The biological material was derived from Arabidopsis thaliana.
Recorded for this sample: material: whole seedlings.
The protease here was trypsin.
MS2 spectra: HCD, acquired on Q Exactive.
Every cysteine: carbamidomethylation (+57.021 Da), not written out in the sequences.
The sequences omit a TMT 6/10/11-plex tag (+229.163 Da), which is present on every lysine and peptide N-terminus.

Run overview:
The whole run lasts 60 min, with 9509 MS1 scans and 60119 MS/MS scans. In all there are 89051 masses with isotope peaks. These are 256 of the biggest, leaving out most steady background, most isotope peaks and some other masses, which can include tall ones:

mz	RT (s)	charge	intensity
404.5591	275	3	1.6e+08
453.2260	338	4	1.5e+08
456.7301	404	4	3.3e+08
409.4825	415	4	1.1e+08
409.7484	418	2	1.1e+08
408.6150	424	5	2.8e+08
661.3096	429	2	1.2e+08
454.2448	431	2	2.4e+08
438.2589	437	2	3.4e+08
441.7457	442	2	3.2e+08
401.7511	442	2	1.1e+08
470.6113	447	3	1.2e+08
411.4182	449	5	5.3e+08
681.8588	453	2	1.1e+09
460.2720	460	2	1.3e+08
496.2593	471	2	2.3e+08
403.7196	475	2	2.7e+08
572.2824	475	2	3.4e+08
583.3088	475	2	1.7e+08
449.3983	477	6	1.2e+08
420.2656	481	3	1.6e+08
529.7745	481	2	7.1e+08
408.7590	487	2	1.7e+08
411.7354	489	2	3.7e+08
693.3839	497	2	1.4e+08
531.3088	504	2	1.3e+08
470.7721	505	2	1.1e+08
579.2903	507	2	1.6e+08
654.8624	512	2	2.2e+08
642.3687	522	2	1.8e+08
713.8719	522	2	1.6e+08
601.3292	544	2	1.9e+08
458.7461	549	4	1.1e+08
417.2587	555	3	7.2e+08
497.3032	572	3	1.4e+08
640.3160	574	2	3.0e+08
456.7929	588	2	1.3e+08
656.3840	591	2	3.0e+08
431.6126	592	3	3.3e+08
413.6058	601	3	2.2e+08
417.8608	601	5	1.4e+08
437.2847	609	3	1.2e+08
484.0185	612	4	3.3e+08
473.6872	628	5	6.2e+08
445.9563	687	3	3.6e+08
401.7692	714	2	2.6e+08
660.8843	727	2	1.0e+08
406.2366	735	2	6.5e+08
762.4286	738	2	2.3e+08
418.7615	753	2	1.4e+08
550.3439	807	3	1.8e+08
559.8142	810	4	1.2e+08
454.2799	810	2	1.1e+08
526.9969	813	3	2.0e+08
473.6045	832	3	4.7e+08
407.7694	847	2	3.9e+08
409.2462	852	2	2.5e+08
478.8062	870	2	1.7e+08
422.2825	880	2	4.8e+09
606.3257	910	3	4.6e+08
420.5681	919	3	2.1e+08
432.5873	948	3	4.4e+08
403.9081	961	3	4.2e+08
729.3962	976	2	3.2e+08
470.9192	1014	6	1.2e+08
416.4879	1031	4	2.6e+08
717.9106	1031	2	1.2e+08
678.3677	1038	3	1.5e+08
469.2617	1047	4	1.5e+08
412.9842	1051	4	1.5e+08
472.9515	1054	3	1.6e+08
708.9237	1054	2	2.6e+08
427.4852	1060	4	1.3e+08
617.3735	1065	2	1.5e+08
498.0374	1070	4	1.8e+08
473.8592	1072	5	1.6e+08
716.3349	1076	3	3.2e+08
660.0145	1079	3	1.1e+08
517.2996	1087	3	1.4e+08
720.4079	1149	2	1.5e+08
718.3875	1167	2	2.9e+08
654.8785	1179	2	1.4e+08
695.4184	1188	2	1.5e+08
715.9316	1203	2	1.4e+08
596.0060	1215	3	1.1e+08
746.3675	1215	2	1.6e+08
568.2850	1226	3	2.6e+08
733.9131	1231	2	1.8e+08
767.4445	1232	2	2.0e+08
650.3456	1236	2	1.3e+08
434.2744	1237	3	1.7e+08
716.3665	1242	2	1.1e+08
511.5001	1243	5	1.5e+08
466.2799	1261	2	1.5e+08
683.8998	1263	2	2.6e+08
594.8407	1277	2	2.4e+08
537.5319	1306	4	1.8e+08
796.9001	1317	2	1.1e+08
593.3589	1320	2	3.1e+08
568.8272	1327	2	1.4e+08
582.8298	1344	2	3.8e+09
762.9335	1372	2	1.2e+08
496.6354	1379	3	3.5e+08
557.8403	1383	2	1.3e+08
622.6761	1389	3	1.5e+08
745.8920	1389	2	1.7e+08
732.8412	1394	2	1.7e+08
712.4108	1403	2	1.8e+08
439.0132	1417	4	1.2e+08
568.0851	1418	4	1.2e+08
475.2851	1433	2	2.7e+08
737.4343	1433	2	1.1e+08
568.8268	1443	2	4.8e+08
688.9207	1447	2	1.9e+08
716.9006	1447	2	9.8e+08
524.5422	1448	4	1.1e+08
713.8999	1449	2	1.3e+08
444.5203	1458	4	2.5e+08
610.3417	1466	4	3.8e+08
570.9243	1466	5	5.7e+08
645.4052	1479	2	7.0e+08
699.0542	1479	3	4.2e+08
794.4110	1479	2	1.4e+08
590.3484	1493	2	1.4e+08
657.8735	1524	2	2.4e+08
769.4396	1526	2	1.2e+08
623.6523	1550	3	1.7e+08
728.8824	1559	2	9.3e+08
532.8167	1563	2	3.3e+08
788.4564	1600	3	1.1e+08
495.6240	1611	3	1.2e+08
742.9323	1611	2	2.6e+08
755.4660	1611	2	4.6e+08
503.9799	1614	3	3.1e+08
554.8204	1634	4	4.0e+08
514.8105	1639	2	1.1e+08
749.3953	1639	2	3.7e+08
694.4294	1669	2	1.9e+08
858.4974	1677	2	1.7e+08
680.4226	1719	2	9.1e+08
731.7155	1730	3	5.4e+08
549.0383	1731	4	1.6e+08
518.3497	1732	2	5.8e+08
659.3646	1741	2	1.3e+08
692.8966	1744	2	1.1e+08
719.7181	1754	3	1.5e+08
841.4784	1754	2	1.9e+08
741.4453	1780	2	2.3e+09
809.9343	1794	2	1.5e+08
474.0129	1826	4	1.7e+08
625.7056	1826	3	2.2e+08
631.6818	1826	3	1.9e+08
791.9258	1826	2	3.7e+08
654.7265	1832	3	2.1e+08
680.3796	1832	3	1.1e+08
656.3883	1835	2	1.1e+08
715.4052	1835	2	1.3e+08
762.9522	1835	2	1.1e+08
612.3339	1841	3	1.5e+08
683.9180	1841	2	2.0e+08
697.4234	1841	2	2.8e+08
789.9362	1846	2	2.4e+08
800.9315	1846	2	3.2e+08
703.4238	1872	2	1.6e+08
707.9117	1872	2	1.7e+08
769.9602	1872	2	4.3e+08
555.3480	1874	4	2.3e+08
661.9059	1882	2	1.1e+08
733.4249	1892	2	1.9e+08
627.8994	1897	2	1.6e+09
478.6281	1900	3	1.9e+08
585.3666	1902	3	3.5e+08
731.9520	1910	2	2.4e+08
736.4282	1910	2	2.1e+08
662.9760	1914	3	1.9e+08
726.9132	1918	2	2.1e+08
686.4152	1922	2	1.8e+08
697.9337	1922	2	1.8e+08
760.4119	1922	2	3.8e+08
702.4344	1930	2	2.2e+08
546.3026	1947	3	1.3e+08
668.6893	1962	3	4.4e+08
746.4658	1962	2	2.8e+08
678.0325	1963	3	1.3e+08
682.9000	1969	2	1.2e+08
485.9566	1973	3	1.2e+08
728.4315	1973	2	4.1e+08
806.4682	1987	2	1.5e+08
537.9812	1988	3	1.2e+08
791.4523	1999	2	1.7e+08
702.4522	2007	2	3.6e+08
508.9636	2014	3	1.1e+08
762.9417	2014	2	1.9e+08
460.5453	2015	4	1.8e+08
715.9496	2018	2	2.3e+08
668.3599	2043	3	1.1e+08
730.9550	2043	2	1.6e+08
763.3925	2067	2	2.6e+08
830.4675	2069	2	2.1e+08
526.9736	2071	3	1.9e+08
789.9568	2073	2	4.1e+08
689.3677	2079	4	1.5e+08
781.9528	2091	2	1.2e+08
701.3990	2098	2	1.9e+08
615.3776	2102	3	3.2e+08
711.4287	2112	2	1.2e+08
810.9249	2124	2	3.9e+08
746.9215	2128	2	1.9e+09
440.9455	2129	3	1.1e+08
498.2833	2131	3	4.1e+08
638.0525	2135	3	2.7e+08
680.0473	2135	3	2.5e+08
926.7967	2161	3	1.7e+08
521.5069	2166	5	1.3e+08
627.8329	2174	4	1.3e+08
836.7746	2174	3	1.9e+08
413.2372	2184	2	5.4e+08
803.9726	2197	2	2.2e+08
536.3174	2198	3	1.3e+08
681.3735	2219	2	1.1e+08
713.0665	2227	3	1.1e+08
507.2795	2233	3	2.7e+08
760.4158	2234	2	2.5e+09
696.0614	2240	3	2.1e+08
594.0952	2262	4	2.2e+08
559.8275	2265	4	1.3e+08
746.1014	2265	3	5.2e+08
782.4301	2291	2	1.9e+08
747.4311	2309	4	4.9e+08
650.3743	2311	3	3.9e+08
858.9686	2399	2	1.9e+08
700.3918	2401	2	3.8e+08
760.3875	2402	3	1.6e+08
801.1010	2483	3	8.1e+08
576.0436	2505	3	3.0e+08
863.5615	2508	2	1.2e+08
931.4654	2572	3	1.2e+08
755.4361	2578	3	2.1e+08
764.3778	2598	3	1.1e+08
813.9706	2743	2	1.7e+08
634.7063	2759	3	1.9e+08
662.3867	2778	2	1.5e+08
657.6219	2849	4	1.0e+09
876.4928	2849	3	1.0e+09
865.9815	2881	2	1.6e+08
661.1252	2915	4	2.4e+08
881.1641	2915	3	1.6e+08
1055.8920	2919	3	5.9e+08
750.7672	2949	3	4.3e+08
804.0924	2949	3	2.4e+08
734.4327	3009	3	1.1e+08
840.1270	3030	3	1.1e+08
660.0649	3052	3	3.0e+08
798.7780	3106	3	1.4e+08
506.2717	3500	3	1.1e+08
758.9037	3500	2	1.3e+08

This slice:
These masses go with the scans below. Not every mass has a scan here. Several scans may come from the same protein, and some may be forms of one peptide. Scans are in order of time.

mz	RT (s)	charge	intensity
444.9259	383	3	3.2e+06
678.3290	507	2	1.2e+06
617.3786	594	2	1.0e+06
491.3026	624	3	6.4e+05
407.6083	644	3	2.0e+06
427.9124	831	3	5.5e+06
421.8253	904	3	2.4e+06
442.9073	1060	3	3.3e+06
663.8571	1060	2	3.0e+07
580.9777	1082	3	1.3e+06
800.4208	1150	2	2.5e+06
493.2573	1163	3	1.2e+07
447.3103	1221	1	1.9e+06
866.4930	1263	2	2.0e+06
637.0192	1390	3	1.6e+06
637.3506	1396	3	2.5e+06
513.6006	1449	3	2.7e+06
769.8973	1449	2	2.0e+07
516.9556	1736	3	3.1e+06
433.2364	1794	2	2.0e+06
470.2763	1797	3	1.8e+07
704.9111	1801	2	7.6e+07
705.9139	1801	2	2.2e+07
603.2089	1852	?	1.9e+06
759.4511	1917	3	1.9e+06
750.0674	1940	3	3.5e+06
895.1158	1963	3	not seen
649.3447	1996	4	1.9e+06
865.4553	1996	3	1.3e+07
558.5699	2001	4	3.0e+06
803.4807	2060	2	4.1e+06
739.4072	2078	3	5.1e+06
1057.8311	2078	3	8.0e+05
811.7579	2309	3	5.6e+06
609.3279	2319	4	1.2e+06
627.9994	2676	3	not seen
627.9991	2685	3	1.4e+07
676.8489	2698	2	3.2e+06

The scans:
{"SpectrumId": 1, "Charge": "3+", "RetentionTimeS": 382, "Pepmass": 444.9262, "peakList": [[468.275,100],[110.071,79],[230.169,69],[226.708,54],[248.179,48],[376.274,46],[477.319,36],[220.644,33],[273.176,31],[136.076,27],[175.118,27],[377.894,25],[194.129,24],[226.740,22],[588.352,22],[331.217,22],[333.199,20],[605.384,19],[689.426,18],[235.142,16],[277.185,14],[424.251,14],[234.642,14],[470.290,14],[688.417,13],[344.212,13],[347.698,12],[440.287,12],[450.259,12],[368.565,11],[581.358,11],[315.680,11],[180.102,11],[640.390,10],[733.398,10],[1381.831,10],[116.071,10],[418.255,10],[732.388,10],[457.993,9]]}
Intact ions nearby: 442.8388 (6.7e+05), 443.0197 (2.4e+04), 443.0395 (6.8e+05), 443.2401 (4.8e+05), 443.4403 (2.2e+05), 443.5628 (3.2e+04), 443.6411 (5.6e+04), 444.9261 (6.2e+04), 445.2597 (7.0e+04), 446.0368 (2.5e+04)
Best candidate: THIM[Oxidation]QTK
ID confidence: 99%
Also possible: -
Source protein: AP-2 complex subunit mu (AP2M, O23140)
Annotation:
110.071 imm H
230.169 intact tag
234.642 b2++
331.217 b1
376.274 y1
424.251 y5-H2O++
468.275 b2
477.319 y2
581.358 b3
588.352 y3-NH3
605.384 y3
688.417 y4-CH4SO

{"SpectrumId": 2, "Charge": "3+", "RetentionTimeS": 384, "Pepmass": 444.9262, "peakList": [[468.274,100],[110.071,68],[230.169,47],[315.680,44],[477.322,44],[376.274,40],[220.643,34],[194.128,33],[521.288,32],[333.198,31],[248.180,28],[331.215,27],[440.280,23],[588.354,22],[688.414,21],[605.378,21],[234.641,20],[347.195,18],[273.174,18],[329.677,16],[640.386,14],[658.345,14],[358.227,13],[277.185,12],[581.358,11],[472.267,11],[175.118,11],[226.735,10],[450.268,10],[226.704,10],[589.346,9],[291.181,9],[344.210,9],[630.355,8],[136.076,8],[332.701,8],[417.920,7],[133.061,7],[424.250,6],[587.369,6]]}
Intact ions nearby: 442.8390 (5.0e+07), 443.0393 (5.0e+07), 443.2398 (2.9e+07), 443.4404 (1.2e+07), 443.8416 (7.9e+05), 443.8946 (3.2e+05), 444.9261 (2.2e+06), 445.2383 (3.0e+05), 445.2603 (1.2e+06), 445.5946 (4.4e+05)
The same precursor as scan 1 and at about the same time. Shared peaks include that scan's b1, b2, b2++, b3, y1, y2 and y3.
Best candidate: THIM[Oxidation]QTK
ID confidence: 99%
Also possible: -
Source protein: AP-2 complex subunit mu (AP2M, O23140)
Annotation:
110.071 imm H
230.169 intact tag
234.641 b2++
291.181 b3++
331.215 b1
376.274 y1
424.250 y5-H2O++
440.280 a2
450.268 b2-H2O
468.274 b2
477.322 y2
581.358 b3
587.369 y3-H2O
588.354 y3-NH3
605.378 y3
688.414 y4-CH4SO

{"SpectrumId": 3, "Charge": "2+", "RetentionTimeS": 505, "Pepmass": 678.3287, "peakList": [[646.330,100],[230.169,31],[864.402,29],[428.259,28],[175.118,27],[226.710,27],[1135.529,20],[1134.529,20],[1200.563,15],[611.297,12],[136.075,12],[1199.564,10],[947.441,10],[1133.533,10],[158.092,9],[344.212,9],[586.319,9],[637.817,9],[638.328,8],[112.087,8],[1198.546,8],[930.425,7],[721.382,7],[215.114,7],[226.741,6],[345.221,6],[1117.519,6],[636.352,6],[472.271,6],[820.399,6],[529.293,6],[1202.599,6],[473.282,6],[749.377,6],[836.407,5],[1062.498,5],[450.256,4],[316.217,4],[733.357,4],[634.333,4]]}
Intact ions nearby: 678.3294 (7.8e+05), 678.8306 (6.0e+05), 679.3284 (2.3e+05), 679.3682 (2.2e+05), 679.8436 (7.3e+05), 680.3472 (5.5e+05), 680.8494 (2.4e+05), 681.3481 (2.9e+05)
Best candidate: NQGGYDM[Oxidation]LGR
ID confidence: 99%
Also possible: -
Source protein: Pyrophosphate--fructose 6-phosphate 1-phosphotransferase subunit alpha 2 (PFP-ALPHA2, Q9C9K3)
Annotation:
112.087 imm R-NH3
136.075 imm Y
158.092 y1-NH3
175.118 y1
215.114 y2-NH3
230.169 intact tag
316.217 a1
344.212 b1
345.221 y3
428.259 y4-CH4SO
472.271 b2
529.293 b3
586.319 b4
646.330 p-CH4SO++
721.382 a5
749.377 b5
820.399 y8-CH4SO
836.407 a6
864.402 b6
947.441 b7-CH4SO

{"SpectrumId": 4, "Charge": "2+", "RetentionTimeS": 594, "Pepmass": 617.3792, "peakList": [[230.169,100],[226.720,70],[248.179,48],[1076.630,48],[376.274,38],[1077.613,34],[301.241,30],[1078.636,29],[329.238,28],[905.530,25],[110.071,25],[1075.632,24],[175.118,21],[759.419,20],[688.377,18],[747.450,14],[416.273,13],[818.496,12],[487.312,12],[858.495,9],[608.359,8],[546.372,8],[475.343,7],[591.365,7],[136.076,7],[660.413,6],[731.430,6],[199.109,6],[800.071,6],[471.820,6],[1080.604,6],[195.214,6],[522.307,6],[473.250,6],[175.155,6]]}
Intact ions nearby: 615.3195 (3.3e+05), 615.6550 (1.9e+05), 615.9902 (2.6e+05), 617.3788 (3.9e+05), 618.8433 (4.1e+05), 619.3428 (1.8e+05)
Best candidate: VSASNAVK
ID confidence: 99%
Also possible: -
Source protein: MATH domain-containing protein (At3g20370, A0A384KW99)
Annotation:
230.169 intact tag
301.241 a1
329.238 b1
376.274 y1
416.273 b2
475.343 y2
487.312 b3
546.372 y3
608.359 p-H2O++
660.413 y4
688.377 b5
731.430 a6
747.450 y5
759.419 b6
818.496 y6
858.495 b7
905.530 y7

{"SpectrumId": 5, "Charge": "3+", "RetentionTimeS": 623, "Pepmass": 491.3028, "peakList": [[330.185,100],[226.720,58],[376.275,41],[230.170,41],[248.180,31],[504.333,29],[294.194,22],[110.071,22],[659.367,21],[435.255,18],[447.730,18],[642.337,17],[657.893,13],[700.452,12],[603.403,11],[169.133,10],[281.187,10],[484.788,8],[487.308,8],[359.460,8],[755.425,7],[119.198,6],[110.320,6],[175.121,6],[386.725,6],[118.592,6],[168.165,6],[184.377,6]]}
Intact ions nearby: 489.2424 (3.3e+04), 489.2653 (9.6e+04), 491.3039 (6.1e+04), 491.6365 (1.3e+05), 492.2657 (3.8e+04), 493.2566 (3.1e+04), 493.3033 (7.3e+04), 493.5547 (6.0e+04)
Best candidate: RTGDLPVQK
ID confidence: 99%
Also possible: -
Source protein: 4-hydroxy-3-methylbut-2-en-1-yl diphosphate synthase (ferredoxin), chloroplastic (ISPG, F4K0E8)
Annotation:
230.170 intact tag
330.185 b4++
376.275 y1
386.725 b5++
435.255 b6++
484.788 b7++
487.308 b2
504.333 y2
603.403 y3
642.337 b4-NH3
659.367 b4
700.452 y4
755.425 b5-NH3

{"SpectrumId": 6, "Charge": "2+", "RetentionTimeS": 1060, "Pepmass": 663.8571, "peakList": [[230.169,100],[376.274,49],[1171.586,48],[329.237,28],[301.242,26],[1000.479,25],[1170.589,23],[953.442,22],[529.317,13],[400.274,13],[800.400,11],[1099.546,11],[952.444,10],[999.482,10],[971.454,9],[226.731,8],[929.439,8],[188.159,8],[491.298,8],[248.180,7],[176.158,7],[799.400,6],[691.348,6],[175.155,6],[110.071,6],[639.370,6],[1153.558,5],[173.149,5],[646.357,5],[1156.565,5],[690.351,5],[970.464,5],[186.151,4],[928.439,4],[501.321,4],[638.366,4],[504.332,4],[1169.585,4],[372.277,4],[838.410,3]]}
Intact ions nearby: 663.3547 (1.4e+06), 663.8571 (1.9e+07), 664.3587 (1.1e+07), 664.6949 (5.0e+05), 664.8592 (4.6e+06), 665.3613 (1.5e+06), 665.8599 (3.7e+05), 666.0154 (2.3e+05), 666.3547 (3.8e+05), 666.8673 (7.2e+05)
Best candidate: VAECFDK
ID confidence: 99%
Also possible: -
Source protein: 4-hydroxy-3-methylbut-2-en-1-yl diphosphate synthase (ferredoxin), chloroplastic (ISPG, F4K0E8)
Annotation:
230.169 intact tag
301.242 a1
329.237 b1
372.277 a2
376.274 y1
400.274 b2
491.298 y2
501.321 a3
529.317 b3
638.366 y3

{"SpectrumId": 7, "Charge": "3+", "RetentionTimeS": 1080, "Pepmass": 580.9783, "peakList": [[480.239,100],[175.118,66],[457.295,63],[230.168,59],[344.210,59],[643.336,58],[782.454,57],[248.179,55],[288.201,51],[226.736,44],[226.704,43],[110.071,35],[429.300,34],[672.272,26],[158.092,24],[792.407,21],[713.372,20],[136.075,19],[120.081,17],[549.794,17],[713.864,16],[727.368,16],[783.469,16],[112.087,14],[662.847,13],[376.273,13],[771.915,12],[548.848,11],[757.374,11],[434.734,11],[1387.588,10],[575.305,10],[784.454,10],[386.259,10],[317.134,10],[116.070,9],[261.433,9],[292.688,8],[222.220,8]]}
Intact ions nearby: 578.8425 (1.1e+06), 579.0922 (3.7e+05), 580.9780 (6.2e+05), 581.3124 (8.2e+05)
Best candidate: NIPLDCRPEELR
ID confidence: 99%
Also possible: -
Source protein: hypothetical protein (AT9943_LOCUS13704, A0A7G2ERH2)
Annotation:
112.087 imm R-NH3
158.092 y1-NH3
175.118 y1
230.168 intact tag
288.201 y2
317.134 internal-CR
344.210 b1
429.300 a2
457.295 b2
480.239 y7++
549.794 b7++
575.305 p-NH3+++
643.336 y5
662.847 b9++
727.368 b10++
782.454 b5
783.469 b5 isotope

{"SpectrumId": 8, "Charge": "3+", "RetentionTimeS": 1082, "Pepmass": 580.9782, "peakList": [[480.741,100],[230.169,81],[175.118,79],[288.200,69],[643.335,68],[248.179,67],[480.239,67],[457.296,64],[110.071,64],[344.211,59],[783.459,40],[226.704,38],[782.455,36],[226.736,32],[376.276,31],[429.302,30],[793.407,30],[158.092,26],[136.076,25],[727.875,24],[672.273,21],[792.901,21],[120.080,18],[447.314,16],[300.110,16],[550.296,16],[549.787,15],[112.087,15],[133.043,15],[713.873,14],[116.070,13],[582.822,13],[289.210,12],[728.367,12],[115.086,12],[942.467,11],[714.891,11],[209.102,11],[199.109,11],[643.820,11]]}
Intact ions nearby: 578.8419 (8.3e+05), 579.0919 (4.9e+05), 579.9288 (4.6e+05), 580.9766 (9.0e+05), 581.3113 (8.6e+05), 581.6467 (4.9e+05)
Same precursor as scan 7 and at about the same time. Recurring here: scan 7's b1, b2, b5, b7++, y1, y2, y5 and y7++.
Best candidate: NIPLDCRPEELR
ID confidence: 99%
Also possible: -
Source protein: hypothetical protein (AT9943_LOCUS13704, A0A7G2ERH2)
Annotation:
112.087 imm R-NH3
133.043 imm C(cam)
158.092 y1-NH3
175.118 y1
230.169 intact tag
288.200 y2
344.211 b1
429.302 a2
457.296 b2
480.239 y7++
549.787 b7++
550.296 b7++ isotope
643.335 y5
782.455 b5

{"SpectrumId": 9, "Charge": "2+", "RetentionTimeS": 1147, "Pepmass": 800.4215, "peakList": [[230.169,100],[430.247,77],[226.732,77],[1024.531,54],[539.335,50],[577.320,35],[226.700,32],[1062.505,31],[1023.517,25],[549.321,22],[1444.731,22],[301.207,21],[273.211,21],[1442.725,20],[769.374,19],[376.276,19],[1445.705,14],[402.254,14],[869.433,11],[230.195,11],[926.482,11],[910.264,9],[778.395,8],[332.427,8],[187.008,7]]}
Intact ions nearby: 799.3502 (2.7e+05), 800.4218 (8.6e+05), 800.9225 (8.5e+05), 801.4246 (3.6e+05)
Best candidate: AEFPGSGADYK
ID confidence: 99%
Also possible: -
Source protein: hypothetical protein (AT9943_LOCUS13704, A0A7G2ERH2)
Annotation:
230.169 intact tag
273.211 a1
301.207 b1
376.276 y1
402.254 a2
430.247 b2
539.335 y2
549.321 a3
577.320 b3
869.433 y6
926.482 y7
1023.517 y8

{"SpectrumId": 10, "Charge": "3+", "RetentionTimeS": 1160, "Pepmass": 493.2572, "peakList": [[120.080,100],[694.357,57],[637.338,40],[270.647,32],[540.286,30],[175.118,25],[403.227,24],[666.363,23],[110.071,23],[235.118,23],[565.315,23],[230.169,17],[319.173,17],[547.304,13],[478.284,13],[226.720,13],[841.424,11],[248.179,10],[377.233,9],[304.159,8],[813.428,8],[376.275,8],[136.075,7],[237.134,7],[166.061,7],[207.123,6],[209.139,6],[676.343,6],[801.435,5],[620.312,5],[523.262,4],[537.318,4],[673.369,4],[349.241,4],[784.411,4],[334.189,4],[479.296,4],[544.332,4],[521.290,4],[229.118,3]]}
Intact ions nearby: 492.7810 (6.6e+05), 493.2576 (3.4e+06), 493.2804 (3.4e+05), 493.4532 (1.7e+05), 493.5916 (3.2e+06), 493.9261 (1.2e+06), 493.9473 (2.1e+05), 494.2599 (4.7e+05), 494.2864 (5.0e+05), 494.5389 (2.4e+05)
Best candidate: FTSEFPHVER
ID confidence: 99%
Also possible: -
Source protein: Probable elongation factor 1-gamma 1 (At1g09640, O04487)
Annotation:
110.071 imm H
120.080 imm F
175.118 y1
207.123 internal-PH-CO
209.139 internal-HV-CO
229.118 internal-VE
230.169 intact tag
235.118 internal-PH
237.134 internal-HV
270.647 y4++
304.159 y2
319.173 y5++
334.189 internal-PHV
349.241 a1
377.233 b1
403.227 y3
478.284 b2
479.296 b2 isotope
523.262 y4-NH3
537.318 a3
540.286 y4
547.304 b3-H2O
565.315 b3
620.312 y5-NH3
637.338 y5
666.363 a4
676.343 b4-H2O
694.357 b4
784.411 y6
813.428 a5
841.424 b5

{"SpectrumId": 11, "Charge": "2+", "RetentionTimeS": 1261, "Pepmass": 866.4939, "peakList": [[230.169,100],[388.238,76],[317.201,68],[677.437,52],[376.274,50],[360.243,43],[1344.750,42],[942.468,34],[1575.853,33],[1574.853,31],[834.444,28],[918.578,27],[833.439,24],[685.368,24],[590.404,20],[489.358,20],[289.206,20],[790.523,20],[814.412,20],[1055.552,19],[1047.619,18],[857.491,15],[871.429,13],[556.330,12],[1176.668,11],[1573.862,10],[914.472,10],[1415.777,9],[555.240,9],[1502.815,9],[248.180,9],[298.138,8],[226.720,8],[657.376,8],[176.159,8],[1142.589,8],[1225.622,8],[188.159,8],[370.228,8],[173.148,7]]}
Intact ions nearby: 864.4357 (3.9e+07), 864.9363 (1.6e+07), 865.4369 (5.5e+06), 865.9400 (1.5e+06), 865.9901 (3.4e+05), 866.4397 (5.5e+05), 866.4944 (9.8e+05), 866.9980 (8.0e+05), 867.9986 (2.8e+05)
Best candidate: SAPAEEGAISTLK
ID confidence: 99%
Also possible: -
Source protein: Probable elongation factor 1-gamma 1 (At1g09640, O04487)
Annotation:
230.169 intact tag
289.206 a1
298.138 internal-PAE
317.201 b1
360.243 a2
370.228 b2-H2O
376.274 y1
388.238 b2
489.358 y2
555.240 internal-PAEEGA
556.330 b4
590.404 y3
657.376 a5
677.437 y4
685.368 b5
790.523 y5
814.412 b6
857.491 p-H2O++
871.429 b7
914.472 a8
918.578 y7
942.468 b8
1047.619 y8
1055.552 b9
1142.589 b10
1176.668 y9
1225.622 b11-H2O
1344.750 y11
1415.777 y12

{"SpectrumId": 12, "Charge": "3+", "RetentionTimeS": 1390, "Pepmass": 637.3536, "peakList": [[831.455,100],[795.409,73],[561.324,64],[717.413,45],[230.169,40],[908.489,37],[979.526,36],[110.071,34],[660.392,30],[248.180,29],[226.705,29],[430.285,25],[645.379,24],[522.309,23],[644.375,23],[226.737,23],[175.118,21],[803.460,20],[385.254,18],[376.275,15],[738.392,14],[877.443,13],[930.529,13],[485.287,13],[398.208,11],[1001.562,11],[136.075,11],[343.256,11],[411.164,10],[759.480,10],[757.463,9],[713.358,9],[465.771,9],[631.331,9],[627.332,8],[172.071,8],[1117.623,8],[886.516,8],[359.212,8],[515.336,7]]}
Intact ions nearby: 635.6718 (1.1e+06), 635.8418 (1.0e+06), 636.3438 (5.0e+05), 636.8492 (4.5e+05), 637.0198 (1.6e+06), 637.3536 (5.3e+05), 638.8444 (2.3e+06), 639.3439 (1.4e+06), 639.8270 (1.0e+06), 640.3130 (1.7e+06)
Best candidate: TVMVGNVALGSEHPIR via the M+1 peak
ID confidence: 99%
Also possible: -
Source protein: 4-hydroxy-3-methylbut-2-en-1-yl diphosphate synthase (ferredoxin), chloroplastic (ISPG, F4K0E8)
Annotation:
110.071 imm H
172.071 internal-GN
175.118 y1
230.169 intact tag
385.254 y3
398.208 y7++
411.164 internal-GSEH
430.285 b2
522.309 y4
561.324 b3
660.392 b4
717.413 b5
738.392 y6
795.409 y7
803.460 a6
831.455 b6
908.489 y8
930.529 b7
979.526 y9
1001.562 b8

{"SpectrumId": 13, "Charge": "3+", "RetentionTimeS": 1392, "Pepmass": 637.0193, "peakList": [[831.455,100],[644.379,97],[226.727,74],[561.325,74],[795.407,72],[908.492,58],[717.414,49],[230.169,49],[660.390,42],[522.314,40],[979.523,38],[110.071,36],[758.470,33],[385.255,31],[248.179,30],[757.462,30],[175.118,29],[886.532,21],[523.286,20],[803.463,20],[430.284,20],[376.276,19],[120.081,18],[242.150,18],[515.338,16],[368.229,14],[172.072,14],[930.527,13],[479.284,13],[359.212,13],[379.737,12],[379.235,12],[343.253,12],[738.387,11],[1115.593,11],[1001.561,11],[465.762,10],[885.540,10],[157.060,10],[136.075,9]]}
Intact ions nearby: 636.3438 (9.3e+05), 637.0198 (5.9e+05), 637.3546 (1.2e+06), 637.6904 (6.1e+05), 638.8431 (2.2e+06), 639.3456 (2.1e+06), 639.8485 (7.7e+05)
Best candidate: TVMVGNVALGSEHPIR
ID confidence: 99%
Also possible: -
Source protein: 4-hydroxy-3-methylbut-2-en-1-yl diphosphate synthase (ferredoxin), chloroplastic (ISPG, F4K0E8)
Annotation:
110.071 imm H
172.072 internal-GN
175.118 y1
230.169 intact tag
242.150 internal-ALG
368.229 y3-NH3
385.255 y3
430.284 b2
522.314 y4
561.325 b3
660.390 b4
717.414 b5
738.387 y6
795.407 y7
803.463 a6
831.455 b6
908.492 y8
930.527 b7
979.523 y9
1001.561 b8

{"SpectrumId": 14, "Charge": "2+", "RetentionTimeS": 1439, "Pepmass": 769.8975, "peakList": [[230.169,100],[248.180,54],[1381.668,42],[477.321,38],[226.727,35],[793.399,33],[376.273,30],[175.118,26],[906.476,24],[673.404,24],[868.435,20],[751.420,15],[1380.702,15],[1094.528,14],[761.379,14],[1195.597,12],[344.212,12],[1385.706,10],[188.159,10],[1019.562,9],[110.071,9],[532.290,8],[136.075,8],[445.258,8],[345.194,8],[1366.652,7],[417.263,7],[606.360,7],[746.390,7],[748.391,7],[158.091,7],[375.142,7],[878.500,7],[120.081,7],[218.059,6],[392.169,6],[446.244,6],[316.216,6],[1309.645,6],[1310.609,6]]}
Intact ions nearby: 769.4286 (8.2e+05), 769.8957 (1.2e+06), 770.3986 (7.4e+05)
Best candidate: NTSFNLLQGCR
ID confidence: 99%
Also possible: -
Source protein: 4-hydroxy-3-methylbut-2-en-1-yl diphosphate synthase (ferredoxin), chloroplastic (ISPG, F4K0E8)
Annotation:
120.081 imm F
158.091 y1-NH3
175.118 y1
230.169 intact tag
316.216 a1
344.212 b1
375.142 y3-NH3
392.169 y3
417.263 a2
445.258 b2
532.290 b3
746.390 y6
761.379 p-NH3++
793.399 b5
906.476 b6
1019.562 b7
1094.528 y9
1195.597 y10

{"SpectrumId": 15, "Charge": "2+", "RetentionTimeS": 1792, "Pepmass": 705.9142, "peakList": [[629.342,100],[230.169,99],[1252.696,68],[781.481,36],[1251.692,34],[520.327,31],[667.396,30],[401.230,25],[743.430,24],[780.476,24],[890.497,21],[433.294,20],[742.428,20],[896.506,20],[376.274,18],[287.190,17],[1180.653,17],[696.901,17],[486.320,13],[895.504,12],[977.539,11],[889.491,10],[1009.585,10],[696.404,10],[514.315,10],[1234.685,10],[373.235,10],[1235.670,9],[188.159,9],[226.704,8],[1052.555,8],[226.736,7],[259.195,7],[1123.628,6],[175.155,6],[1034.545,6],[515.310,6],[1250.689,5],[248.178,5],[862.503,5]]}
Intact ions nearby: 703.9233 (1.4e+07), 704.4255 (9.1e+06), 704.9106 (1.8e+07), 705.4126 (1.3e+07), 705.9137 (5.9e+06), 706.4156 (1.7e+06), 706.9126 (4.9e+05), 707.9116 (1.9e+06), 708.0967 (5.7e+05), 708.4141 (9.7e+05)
Best candidate: GNLDIFSGK via the M+2 peak
ID confidence: 99%
Also possible: -
Source protein: PLAT domain-containing protein 2 (PLAT2, Q9SIE7)
Annotation:
230.169 intact tag
259.195 a1
287.190 b1
373.235 a2
376.274 y1
401.230 b2
433.294 y2
486.320 a3
514.315 b3
515.310 b3 isotope
520.327 y3
629.342 b4
667.396 y4
742.428 b5
743.430 b5 isotope
780.476 y5
781.481 y5 isotope
889.491 b6
890.497 b6 isotope
895.504 y6
896.506 y6 isotope

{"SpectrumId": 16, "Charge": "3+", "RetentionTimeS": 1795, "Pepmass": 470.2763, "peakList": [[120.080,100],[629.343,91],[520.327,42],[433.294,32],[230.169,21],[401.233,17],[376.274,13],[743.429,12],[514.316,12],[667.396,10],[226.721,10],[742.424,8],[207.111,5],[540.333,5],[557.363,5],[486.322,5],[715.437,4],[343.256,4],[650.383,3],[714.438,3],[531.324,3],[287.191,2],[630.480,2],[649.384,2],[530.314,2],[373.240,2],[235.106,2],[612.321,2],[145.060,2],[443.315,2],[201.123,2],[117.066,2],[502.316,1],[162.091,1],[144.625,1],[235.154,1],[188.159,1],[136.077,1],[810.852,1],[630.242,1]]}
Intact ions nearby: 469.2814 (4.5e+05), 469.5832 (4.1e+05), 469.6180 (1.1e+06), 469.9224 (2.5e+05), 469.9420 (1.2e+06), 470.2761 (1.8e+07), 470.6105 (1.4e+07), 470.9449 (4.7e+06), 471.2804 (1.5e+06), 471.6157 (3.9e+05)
Best candidate: GNLDIFSGK
ID confidence: 99%
Also possible: -
Source protein: PLAT domain-containing protein 2 (PLAT2, Q9SIE7)
Annotation:
117.066 internal-SG-CO
120.080 imm F
145.060 internal-SG
207.111 internal-FS-CO
230.169 intact tag
235.106 internal-FS
287.191 b1
373.240 a2
376.274 y1
401.233 b2
433.294 y2
486.322 a3
502.316 y3-H2O
514.316 b3
520.327 y3
612.321 b4-NH3
629.343 b4
649.384 y4-H2O
667.396 y4
714.438 a5
742.424 b5

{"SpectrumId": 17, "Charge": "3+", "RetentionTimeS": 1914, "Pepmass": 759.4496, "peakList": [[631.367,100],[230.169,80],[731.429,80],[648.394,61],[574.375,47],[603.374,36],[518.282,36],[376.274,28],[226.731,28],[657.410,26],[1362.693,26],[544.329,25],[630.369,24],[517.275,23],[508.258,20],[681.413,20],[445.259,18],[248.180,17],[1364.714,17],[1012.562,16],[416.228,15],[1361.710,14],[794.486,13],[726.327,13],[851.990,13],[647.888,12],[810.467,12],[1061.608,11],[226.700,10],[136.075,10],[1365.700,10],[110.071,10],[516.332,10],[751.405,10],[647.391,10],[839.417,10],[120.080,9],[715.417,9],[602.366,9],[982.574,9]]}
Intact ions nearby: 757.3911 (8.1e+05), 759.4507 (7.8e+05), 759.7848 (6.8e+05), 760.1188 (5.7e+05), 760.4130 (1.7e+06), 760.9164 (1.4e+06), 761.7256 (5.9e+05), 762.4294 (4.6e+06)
Best candidate: SQVLPIDTFKDPTK
ID confidence: 99%
Also possible: -
Source protein: MATH domain-containing protein (At3g20370, A0A384KW99)
Annotation:
120.080 imm F
230.169 intact tag
376.274 y1
445.259 b2
516.332 a3
544.329 b3
574.375 y3
647.888 y7++
657.410 b4
810.467 y10++
851.990 b11++
982.574 b7

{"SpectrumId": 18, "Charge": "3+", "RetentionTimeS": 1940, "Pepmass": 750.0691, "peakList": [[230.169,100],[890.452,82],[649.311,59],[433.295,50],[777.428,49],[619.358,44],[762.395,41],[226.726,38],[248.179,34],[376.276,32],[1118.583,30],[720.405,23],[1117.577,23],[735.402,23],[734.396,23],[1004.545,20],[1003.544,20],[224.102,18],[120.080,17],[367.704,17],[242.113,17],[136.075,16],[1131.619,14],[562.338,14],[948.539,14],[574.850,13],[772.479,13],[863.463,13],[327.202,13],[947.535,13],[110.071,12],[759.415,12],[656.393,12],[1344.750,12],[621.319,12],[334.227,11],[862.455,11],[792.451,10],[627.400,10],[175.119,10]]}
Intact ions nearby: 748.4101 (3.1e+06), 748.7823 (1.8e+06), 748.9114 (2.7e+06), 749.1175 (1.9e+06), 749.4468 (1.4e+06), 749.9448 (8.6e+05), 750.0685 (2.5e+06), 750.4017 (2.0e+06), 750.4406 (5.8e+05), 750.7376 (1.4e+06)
Best candidate: SW[Dioxidation]NIQINPSGLGTGEGK
ID confidence: 85%
Also possible: -
Source protein: MATH domain-containing protein (At3g20370, A0A384KW99)
Annotation:
224.102 internal-PSG-H2O
230.169 intact tag
242.113 internal-PSG
376.276 y1
433.295 y2
562.338 y3
619.358 y4
621.319 a3
649.311 b3
720.405 y5
734.396 a4
759.415 y6-H2O
762.395 b4
777.428 y6
862.455 a5
890.452 b5
947.535 y8
948.539 y8 isotope
1003.544 b6
1004.545 b6 isotope
1117.577 b7
1118.583 b7 isotope
1131.619 y10

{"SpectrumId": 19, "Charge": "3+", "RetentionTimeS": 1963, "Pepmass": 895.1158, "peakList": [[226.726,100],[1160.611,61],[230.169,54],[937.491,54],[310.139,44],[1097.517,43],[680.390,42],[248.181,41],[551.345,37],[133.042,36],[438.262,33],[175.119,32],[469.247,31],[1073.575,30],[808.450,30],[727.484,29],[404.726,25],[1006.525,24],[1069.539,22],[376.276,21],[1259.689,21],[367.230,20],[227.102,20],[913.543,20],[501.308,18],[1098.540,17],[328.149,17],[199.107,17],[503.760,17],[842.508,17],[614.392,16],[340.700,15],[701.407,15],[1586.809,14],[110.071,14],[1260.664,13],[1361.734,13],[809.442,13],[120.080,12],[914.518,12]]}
Best candidate: HALEQECPETVSCADILALAAR
ID confidence: 99%
Also possible: -
Source protein: peroxidase (AT9943_LOCUS23225, A0A7G2FN37)
Annotation:
110.071 imm H
133.042 imm C(cam)
175.119 y1
199.107 internal-PE-CO
227.102 internal-PE
230.169 intact tag
310.139 internal-PET-H2O
328.149 internal-PET
340.700 b4++
367.230 b1
404.726 b5++
438.262 b2
469.247 b6++
501.308 y5
551.345 b3
614.392 y6
680.390 b4
727.484 y7
808.450 b5
809.442 b5 isotope
842.508 y8
913.543 y9
937.491 b6
1069.539 a7
1073.575 y10
1097.517 b7
1160.611 y11
1259.689 y12
1586.809 y15

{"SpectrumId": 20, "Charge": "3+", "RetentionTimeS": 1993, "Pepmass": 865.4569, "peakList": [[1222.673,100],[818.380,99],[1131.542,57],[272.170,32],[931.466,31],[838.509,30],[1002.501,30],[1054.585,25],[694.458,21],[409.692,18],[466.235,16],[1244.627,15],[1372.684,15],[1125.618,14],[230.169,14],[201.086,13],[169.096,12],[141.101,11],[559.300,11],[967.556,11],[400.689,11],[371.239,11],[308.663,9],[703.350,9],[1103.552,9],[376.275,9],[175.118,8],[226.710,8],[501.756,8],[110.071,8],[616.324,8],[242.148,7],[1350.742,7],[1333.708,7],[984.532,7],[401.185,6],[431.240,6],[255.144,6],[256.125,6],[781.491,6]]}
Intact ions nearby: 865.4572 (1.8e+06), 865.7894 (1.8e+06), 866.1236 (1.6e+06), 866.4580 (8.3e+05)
Best candidate: SNQGSDLAELQPASEGSPLLVPR
ID confidence: 99%
Also possible: -
Source protein: 4-hydroxy-3-methylbut-2-en-1-yl diphosphate synthase (ferredoxin), chloroplastic (ISPG, F4K0E8)
Annotation:
141.101 internal-PA-CO
169.096 internal-PA
175.118 y1
201.086 internal-AE
230.169 intact tag
242.148 internal-LQ
255.144 y2-NH3
256.125 internal-PAS
272.170 y2
371.239 y3
431.240 b2
559.300 b3
616.324 b4
694.458 y6
703.350 b5
781.491 y7
818.380 b6
838.509 y8
931.466 b7
967.556 y9
1002.501 b8
1054.585 y10
1103.552 a9
1125.618 y11
1131.542 b9
1222.673 y12
1244.627 b10
1333.708 y13-NH3
1350.742 y13
1372.684 b11

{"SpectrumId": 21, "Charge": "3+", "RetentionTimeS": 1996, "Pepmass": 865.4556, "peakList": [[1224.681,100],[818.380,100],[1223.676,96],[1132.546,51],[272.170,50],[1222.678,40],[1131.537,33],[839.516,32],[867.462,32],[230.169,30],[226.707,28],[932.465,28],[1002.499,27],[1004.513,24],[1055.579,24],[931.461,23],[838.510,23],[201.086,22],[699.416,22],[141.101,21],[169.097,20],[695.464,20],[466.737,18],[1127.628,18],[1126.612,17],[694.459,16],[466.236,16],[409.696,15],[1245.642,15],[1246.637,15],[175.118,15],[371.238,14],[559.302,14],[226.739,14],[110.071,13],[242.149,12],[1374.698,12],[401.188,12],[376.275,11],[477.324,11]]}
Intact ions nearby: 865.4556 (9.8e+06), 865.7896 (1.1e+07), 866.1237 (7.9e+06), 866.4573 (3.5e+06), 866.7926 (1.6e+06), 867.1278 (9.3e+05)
Same precursor as scan 20 and at about the same time. Shared peaks include that scan's b8, b9, y1, y2, y3, y6, y8 and y12.
Best candidate: SNQGSDLAELQPASEGSPLLVPR
ID confidence: 99%
Also possible: -
Source protein: 4-hydroxy-3-methylbut-2-en-1-yl diphosphate synthase (ferredoxin), chloroplastic (ISPG, F4K0E8)
Annotation:
175.118 y1
230.169 intact tag
272.170 y2
371.238 y3
559.302 b3
694.459 y6
818.380 b6
838.510 y8
931.461 b7
1002.499 b8
1131.537 b9
1222.678 y12

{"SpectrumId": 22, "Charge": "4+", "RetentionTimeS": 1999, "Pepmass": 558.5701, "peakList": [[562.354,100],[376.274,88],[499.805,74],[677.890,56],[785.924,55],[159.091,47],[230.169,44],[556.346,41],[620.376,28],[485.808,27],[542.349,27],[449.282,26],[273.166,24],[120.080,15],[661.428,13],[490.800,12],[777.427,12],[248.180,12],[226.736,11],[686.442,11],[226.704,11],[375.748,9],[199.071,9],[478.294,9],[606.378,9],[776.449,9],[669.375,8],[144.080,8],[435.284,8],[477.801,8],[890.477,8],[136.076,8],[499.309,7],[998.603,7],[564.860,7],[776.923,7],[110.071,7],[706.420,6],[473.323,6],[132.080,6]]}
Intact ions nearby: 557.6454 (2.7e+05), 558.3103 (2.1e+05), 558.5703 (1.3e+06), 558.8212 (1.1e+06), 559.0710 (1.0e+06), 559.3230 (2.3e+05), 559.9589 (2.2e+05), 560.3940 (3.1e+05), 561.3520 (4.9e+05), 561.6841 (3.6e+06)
Best candidate: KYFTIQDTDVWK
ID confidence: 99%
Also possible: -
Source protein: MATH domain-containing protein (At3g20370, A0A384KW99)
Annotation:
120.080 imm F
136.076 imm Y
159.091 imm W
230.169 intact tag
273.166 y2-NH3++
375.748 b2++
376.274 y1
449.282 b3++
490.800 b4-H2O++
499.805 b4++
556.346 b5++
562.354 y2
620.376 b6++
669.375 b7-NH3++
677.890 b7++
776.449 y4
776.923 b9-H2O++
777.427 b9-H2O++ isotope
785.924 b9++
998.603 b4

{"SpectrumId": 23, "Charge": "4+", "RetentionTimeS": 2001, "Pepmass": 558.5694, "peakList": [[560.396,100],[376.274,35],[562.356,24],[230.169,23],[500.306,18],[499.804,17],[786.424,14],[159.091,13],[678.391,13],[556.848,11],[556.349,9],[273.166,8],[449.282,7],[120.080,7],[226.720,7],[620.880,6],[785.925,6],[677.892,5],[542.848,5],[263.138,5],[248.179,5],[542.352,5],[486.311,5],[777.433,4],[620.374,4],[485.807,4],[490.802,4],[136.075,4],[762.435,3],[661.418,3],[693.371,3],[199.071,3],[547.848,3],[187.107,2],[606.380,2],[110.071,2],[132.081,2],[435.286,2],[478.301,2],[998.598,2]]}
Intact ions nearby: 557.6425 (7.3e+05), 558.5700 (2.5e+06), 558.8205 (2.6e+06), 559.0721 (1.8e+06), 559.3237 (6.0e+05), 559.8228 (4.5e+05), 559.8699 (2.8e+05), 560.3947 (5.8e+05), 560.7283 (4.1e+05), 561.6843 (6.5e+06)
The same precursor as scan 22 and at about the same time. Recurring here: that scan's b4, b4++, b5++, b6++, b7++, b9++, y1 and y2.
Best candidate: KYFTIQDTDVWK
ID confidence: 99%
Also possible: -
Source protein: MATH domain-containing protein (At3g20370, A0A384KW99)
Annotation:
120.080 imm F
136.075 imm Y
159.091 imm W
230.169 intact tag
273.166 y2-NH3++
376.274 y1
449.282 b3++
490.802 b4-H2O++
499.804 b4++
500.306 b4++ isotope
556.349 b5++
556.848 b5++ isotope
562.356 y2
620.374 b6++
661.418 y3
677.892 b7++
785.925 b9++
998.598 b4

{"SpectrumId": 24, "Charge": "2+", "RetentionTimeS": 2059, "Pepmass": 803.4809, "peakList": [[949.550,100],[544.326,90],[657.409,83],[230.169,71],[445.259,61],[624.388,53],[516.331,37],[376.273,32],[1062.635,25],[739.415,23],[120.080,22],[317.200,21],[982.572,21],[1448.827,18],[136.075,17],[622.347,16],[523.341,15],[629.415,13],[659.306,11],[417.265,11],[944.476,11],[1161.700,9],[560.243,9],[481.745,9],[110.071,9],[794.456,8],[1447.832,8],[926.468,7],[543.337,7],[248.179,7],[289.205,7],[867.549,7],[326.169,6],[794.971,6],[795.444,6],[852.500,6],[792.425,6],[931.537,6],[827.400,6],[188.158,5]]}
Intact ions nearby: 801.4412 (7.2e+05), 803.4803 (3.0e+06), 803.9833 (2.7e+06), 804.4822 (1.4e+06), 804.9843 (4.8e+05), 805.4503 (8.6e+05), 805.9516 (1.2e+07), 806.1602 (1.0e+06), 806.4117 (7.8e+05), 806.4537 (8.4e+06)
Against scan 17, this peptide measures about 670.38 Da lighter. Recurring here: scan 17's b2, b3, b4, b7 and y1.
Best candidate: SQVLPIDTFK
ID confidence: 99%
Also possible: -
Source protein: MATH domain-containing protein (At3g20370, A0A384KW99)
Annotation:
120.080 imm F
230.169 intact tag
289.205 a1
317.200 b1
326.169 internal-PID
376.273 y1
417.265 a2
445.259 b2
516.331 a3
523.341 y2
544.326 b3
624.388 y3
629.415 a4
657.409 b4
739.415 y4
794.971 p-NH3++
852.500 y5
867.549 b6
931.537 y6-H2O
949.550 y6
982.572 b7
1062.635 y7
1161.700 y8

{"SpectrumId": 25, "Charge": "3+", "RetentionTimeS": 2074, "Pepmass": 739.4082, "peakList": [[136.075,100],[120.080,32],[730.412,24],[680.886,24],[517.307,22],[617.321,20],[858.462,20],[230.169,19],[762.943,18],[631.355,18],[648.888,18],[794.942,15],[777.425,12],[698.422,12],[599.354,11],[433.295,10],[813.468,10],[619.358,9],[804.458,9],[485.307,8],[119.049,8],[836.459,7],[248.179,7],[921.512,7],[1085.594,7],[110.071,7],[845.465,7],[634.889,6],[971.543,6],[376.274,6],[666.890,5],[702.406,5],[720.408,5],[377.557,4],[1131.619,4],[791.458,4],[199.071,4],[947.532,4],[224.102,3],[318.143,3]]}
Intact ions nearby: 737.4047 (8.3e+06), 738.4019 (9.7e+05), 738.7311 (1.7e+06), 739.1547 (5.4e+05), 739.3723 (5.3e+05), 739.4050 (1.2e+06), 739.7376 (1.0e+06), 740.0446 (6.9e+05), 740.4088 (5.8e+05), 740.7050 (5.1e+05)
Against scan 18, the neutral mass is about 31.98 Da lighter. Shared peaks include scan 18's y1, y2, y4, y5, y6, y8 and y10. Shifted by that mass: that scan's b3 to 617.321, b4 to 730.412, b5 to 858.462, b6 to 971.543, b7 to 1085.594.
Best candidate: SWNIQINPSGLGTGEGK
ID confidence: 90%
Also possible: -
Source protein: MATH domain-containing protein (At3g20370, A0A384KW99)
Annotation:
230.169 intact tag
376.274 y1
433.295 y2
617.321 b3
619.358 y4
702.406 a4
720.408 y5
730.412 b4
777.425 y6
858.462 b5
947.532 y8
971.543 b6
1085.594 b7
1131.619 y10

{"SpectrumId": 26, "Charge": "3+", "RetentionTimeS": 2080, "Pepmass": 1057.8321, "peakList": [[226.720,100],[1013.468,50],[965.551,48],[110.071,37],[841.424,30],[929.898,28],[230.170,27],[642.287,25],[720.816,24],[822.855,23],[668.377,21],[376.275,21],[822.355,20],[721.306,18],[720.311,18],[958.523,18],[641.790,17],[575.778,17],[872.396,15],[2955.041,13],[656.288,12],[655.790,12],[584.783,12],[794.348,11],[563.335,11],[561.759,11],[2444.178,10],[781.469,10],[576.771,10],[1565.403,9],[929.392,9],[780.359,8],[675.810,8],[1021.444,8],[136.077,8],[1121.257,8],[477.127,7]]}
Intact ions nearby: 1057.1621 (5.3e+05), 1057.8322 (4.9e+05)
Best candidate: GYLYDGDHCEFGVDVTM[Oxidation]PSLYEK via the M+2 peak
ID confidence: 99%
Also possible: -
Source protein: MATH domain-containing protein (At3g20370, A0A384KW99)
Annotation:
110.071 imm H
136.077 imm Y
230.170 intact tag
376.275 y1
563.335 b3
575.778 b8++
655.790 b9++
656.288 b9++ isotope
668.377 y3
720.311 b10++
720.816 b10++ isotope
721.306 b10++ 2nd isotope
781.469 y4
822.355 b12++
822.855 b12++ isotope
841.424 b5
929.392 b14++
929.898 b14++ isotope
965.551 y6
1013.468 b7
2444.178 y19

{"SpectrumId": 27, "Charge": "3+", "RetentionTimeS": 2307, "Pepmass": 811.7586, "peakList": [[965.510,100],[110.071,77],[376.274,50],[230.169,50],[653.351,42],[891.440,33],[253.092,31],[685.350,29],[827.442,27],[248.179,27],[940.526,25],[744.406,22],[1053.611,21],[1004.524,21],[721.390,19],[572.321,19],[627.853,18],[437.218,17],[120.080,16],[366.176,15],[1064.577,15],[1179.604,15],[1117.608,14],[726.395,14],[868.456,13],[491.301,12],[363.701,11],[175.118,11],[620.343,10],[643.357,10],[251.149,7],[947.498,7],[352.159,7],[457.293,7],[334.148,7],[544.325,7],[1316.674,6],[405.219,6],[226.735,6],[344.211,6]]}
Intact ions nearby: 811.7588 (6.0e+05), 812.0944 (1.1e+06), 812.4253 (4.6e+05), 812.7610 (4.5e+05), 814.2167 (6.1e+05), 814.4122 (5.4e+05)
Best candidate: NIDATM[Oxidation]ILHDVPFTEDK
ID confidence: 99%
Also possible: -
Source protein: 4-hydroxy-3-methylbut-2-en-1-yl diphosphate synthase (ferredoxin), chloroplastic (ISPG, F4K0E8)
Annotation:
110.071 imm H
120.080 imm F
230.169 intact tag
251.149 internal-LH
253.092 internal-HD
344.211 b1
352.159 internal-HDV
366.176 internal-LHD
376.274 y1
457.293 b2
491.301 y2
544.325 a3
572.321 b3
620.343 y3
643.357 b4
685.350 b10++
721.390 y4
726.395 b5-H2O
744.406 b5
827.442 b6-CH4SO
868.456 y5
891.440 b6
940.526 b7-CH4SO
947.498 y6-H2O
965.510 y6
1004.524 b7
1053.611 b8-CH4SO
1064.577 y7
1117.608 b8
1179.604 y8
1316.674 y9

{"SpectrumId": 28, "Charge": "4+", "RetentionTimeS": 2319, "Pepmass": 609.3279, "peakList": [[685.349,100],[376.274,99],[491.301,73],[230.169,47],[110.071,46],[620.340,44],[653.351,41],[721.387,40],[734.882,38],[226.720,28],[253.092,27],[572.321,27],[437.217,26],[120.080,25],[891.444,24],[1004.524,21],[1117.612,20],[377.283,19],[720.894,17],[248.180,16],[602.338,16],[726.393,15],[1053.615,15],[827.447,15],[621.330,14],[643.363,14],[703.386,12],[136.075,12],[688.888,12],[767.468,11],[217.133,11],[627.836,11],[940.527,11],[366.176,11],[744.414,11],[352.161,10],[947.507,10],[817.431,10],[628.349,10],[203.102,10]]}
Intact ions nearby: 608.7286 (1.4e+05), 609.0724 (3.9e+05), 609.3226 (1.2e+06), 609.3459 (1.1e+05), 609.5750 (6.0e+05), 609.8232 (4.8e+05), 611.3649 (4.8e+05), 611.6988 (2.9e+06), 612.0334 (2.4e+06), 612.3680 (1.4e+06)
Best candidate: NIDATM[Oxidation]ILHDVPFTEDK via the M+1 peak
ID confidence: 90%
Also possible: -
Source protein: 4-hydroxy-3-methylbut-2-en-1-yl diphosphate synthase (ferredoxin), chloroplastic (ISPG, F4K0E8)
Annotation:
110.071 imm H
120.080 imm F
230.169 intact tag
253.092 internal-HD
352.161 internal-HDV
366.176 internal-LHD
376.274 y1
377.283 y1 isotope
491.301 y2
572.321 b3
602.338 y3-H2O
620.340 y3
621.330 y14+++
627.836 b9++
643.363 b4
685.349 b10++
703.386 y4-H2O
721.387 y4
726.393 b5-H2O
734.882 b11++
744.414 b5
827.447 b6-CH4SO
891.444 b6
940.527 b7-CH4SO
947.507 y6-H2O
1004.524 b7
1053.615 b8-CH4SO
1117.612 b8

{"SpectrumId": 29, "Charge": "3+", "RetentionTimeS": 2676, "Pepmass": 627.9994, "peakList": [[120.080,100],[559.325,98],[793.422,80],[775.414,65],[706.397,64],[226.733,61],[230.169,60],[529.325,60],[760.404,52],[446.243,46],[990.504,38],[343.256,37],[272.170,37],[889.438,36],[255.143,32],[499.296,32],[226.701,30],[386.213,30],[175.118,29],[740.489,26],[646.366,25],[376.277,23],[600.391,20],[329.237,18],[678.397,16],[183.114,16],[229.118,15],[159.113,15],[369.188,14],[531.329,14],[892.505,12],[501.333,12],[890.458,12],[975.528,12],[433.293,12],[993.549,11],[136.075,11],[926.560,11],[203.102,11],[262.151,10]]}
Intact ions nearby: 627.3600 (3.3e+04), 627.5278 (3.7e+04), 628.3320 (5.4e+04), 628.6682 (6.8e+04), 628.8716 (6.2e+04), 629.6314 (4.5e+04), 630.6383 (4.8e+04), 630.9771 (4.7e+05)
Best candidate: SELFSVTENFLNPR
ID confidence: 99%
Also possible: -
Source protein: MATH domain-containing protein (At3g20370, A0A384KW99)
Annotation:
120.080 imm F
175.118 y1
230.169 intact tag
255.143 y2-NH3
272.170 y2
369.188 y3-NH3
386.213 y3
446.243 b2
499.296 y4
531.329 a3
559.325 b3
646.366 y5
678.397 a4
706.397 b4
760.404 y6
775.414 b5-H2O
793.422 b5
889.438 y7
892.505 b6
975.528 b7-H2O
990.504 y8
993.549 b7

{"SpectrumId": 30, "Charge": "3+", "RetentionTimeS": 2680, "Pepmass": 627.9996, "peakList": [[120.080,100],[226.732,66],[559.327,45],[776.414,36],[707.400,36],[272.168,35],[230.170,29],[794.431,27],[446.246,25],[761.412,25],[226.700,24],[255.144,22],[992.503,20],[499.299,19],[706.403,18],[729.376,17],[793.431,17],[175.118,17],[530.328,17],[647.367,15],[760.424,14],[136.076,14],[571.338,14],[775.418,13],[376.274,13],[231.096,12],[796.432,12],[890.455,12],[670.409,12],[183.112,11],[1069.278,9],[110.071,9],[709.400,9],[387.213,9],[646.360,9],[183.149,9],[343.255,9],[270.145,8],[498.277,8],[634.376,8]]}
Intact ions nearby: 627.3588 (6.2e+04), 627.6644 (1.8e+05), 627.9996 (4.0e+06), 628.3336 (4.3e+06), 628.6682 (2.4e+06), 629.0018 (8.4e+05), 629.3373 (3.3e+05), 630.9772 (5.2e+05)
The same precursor as scan 29 and at about the same time. Recurring here: scan 29's b2, b3, b4, b5, y1, y2, y4 and y5.
Best candidate: SELFSVTENFLNPR
ID confidence: 99%
Also possible: -
Source protein: MATH domain-containing protein (At3g20370, A0A384KW99)
Annotation:
120.080 imm F
175.118 y1
230.170 intact tag
231.096 internal-TE
255.144 y2-NH3
272.168 y2
446.246 b2
499.299 y4
559.327 b3
646.360 y5
706.403 b4
760.424 y6
775.418 b5-H2O
793.431 b5

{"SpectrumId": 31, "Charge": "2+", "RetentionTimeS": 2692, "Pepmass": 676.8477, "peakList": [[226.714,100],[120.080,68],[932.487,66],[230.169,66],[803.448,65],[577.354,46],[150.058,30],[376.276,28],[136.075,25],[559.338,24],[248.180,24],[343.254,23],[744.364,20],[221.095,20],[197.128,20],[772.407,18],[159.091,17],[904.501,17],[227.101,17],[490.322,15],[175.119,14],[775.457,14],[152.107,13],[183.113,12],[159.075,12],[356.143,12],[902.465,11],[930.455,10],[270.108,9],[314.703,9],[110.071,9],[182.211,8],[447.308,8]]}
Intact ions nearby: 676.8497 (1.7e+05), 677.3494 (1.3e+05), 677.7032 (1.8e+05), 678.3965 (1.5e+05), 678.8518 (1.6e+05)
Best candidate: LFSPEEISAM
ID confidence: 99%
Also possible: -
Source protein: Heat shock 70 kDa protein BIP3 (BIP3, Q8H1B3)
Annotation:
120.080 imm F
150.058 y1
159.075 internal-SA
221.095 y2
227.101 internal-PE
230.169 intact tag
343.254 b1
356.143 internal-PEE
490.322 b2
559.338 b3-H2O
577.354 b3
775.457 a5
803.448 b5
904.501 a6
932.487 b6

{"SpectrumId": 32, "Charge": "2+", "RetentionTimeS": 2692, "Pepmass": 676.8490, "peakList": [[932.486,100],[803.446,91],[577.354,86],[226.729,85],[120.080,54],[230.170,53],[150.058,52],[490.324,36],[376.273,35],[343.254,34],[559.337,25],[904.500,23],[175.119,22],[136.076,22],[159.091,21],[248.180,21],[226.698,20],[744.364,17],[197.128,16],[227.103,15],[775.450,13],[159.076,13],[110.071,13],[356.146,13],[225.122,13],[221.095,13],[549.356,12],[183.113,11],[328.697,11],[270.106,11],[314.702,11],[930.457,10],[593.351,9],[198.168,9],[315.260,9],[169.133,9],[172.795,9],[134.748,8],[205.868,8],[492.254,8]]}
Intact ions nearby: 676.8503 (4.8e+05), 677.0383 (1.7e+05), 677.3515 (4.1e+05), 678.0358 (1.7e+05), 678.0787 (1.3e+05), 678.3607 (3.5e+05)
The same precursor as scan 31 and at about the same time. The peaks in common include scan 31's b1, b2, b3, b5, b6, y1 and y2.
Best candidate: LFSPEEISAM
ID confidence: 99%
Also possible: -
Source protein: Heat shock 70 kDa protein BIP3 (BIP3, Q8H1B3)
Annotation:
120.080 imm F
150.058 y1
159.076 internal-SA
221.095 y2
227.103 internal-PE
230.170 intact tag
315.260 a1
343.254 b1
356.146 internal-PEE
490.324 b2
549.356 a3
577.354 b3
775.450 a5
803.446 b5
904.500 a6
932.486 b6

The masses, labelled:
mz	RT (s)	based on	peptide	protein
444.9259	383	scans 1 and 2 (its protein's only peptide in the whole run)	THIM[Oxidation]QTK	AP2M (rests on one peptide)
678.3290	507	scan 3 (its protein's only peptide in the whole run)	NQGGYDM[Oxidation]LGR	PFP-ALPHA2 (rests on one peptide)
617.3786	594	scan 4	VSASNAVK	MATH domain-containing protein (A0A384KW99)
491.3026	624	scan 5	RTGDLPVQK	ISPG
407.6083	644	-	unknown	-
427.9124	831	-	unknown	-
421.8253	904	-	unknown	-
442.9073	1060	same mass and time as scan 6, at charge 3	VAECFDK	ISPG
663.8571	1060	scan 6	VAECFDK	ISPG
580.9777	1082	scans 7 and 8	NIPLDCRPEELR	hypothetical protein (A0A7G2ERH2)
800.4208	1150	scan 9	AEFPGSGADYK	hypothetical protein (A0A7G2ERH2)
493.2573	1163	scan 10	FTSEFPHVER	At1g09640
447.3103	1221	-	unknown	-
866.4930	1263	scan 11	SAPAEEGAISTLK	At1g09640
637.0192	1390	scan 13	TVMVGNVALGSEHPIR	ISPG
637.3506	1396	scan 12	TVMVGNVALGSEHPIR via the M+1 peak	ISPG
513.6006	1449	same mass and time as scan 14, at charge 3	NTSFNLLQGCR	ISPG
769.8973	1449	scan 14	NTSFNLLQGCR	ISPG
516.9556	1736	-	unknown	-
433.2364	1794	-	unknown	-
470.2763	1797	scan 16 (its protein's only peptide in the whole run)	GNLDIFSGK	PLAT2 (rests on one peptide)
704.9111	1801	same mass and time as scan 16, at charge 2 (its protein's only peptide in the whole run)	GNLDIFSGK	PLAT2 (rests on one peptide)
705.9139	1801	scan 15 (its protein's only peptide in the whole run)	GNLDIFSGK via the M+2 peak	PLAT2 (rests on one peptide)
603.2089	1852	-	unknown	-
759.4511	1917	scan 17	SQVLPIDTFKDPTK	MATH domain-containing protein (A0A384KW99)
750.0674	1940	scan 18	SW[Dioxidation]NIQINPSGLGTGEGK	MATH domain-containing protein (A0A384KW99)
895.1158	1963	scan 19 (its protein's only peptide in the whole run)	HALEQECPETVSCADILALAAR	peroxidase (A0A7G2FN37) (rests on one peptide)
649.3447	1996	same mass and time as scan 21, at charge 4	SNQGSDLAELQPASEGSPLLVPR	ISPG
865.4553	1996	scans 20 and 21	SNQGSDLAELQPASEGSPLLVPR	ISPG
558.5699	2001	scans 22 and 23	KYFTIQDTDVWK	MATH domain-containing protein (A0A384KW99)
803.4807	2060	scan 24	SQVLPIDTFK	MATH domain-containing protein (A0A384KW99)
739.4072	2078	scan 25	SWNIQINPSGLGTGEGK	MATH domain-containing protein (A0A384KW99)
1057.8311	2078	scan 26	GYLYDGDHCEFGVDVTM[Oxidation]PSLYEK via the M+2 peak	MATH domain-containing protein (A0A384KW99)
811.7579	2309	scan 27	NIDATM[Oxidation]ILHDVPFTEDK	ISPG
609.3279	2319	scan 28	NIDATM[Oxidation]ILHDVPFTEDK via the M+1 peak	ISPG
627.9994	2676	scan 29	SELFSVTENFLNPR	MATH domain-containing protein (A0A384KW99)
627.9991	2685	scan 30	SELFSVTENFLNPR	MATH domain-containing protein (A0A384KW99)
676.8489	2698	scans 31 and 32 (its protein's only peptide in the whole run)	LFSPEEISAM	BIP3 (rests on one peptide)

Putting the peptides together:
- Scans 4, 17, 18, 22, 23, 24, 25, 26, 29 and 30: 7 peptides of MATH domain-containing protein (At3g20370, A0A384KW99). These scans cover residues 71-78, 168-179, 190-240 and 267-283 of its 379 residues.
- Scans 5, 6, 12, 13, 14, 20, 21, 27 and 28: 6 peptides of 4-hydroxy-3-methylbut-2-en-1-yl diphosphate synthase (ferredoxin), chloroplastic (ISPG, F4K0E8). These scans cover residues 50-72, 89-104, 177-183, 389-397, 535-551 and 623-633 of its 741 residues.
- Scans 7, 8 and 9: 2 peptides of hypothetical protein (AT9943_LOCUS13704, A0A7G2ERH2). These scans cover residues 51-62 and 317-327 of its 412 residues.
- Scans 10 and 11: 2 peptides of Probable elongation factor 1-gamma 1 (At1g09640, O04487). These scans cover residues 123-135 and 179-188 of its 414 residues.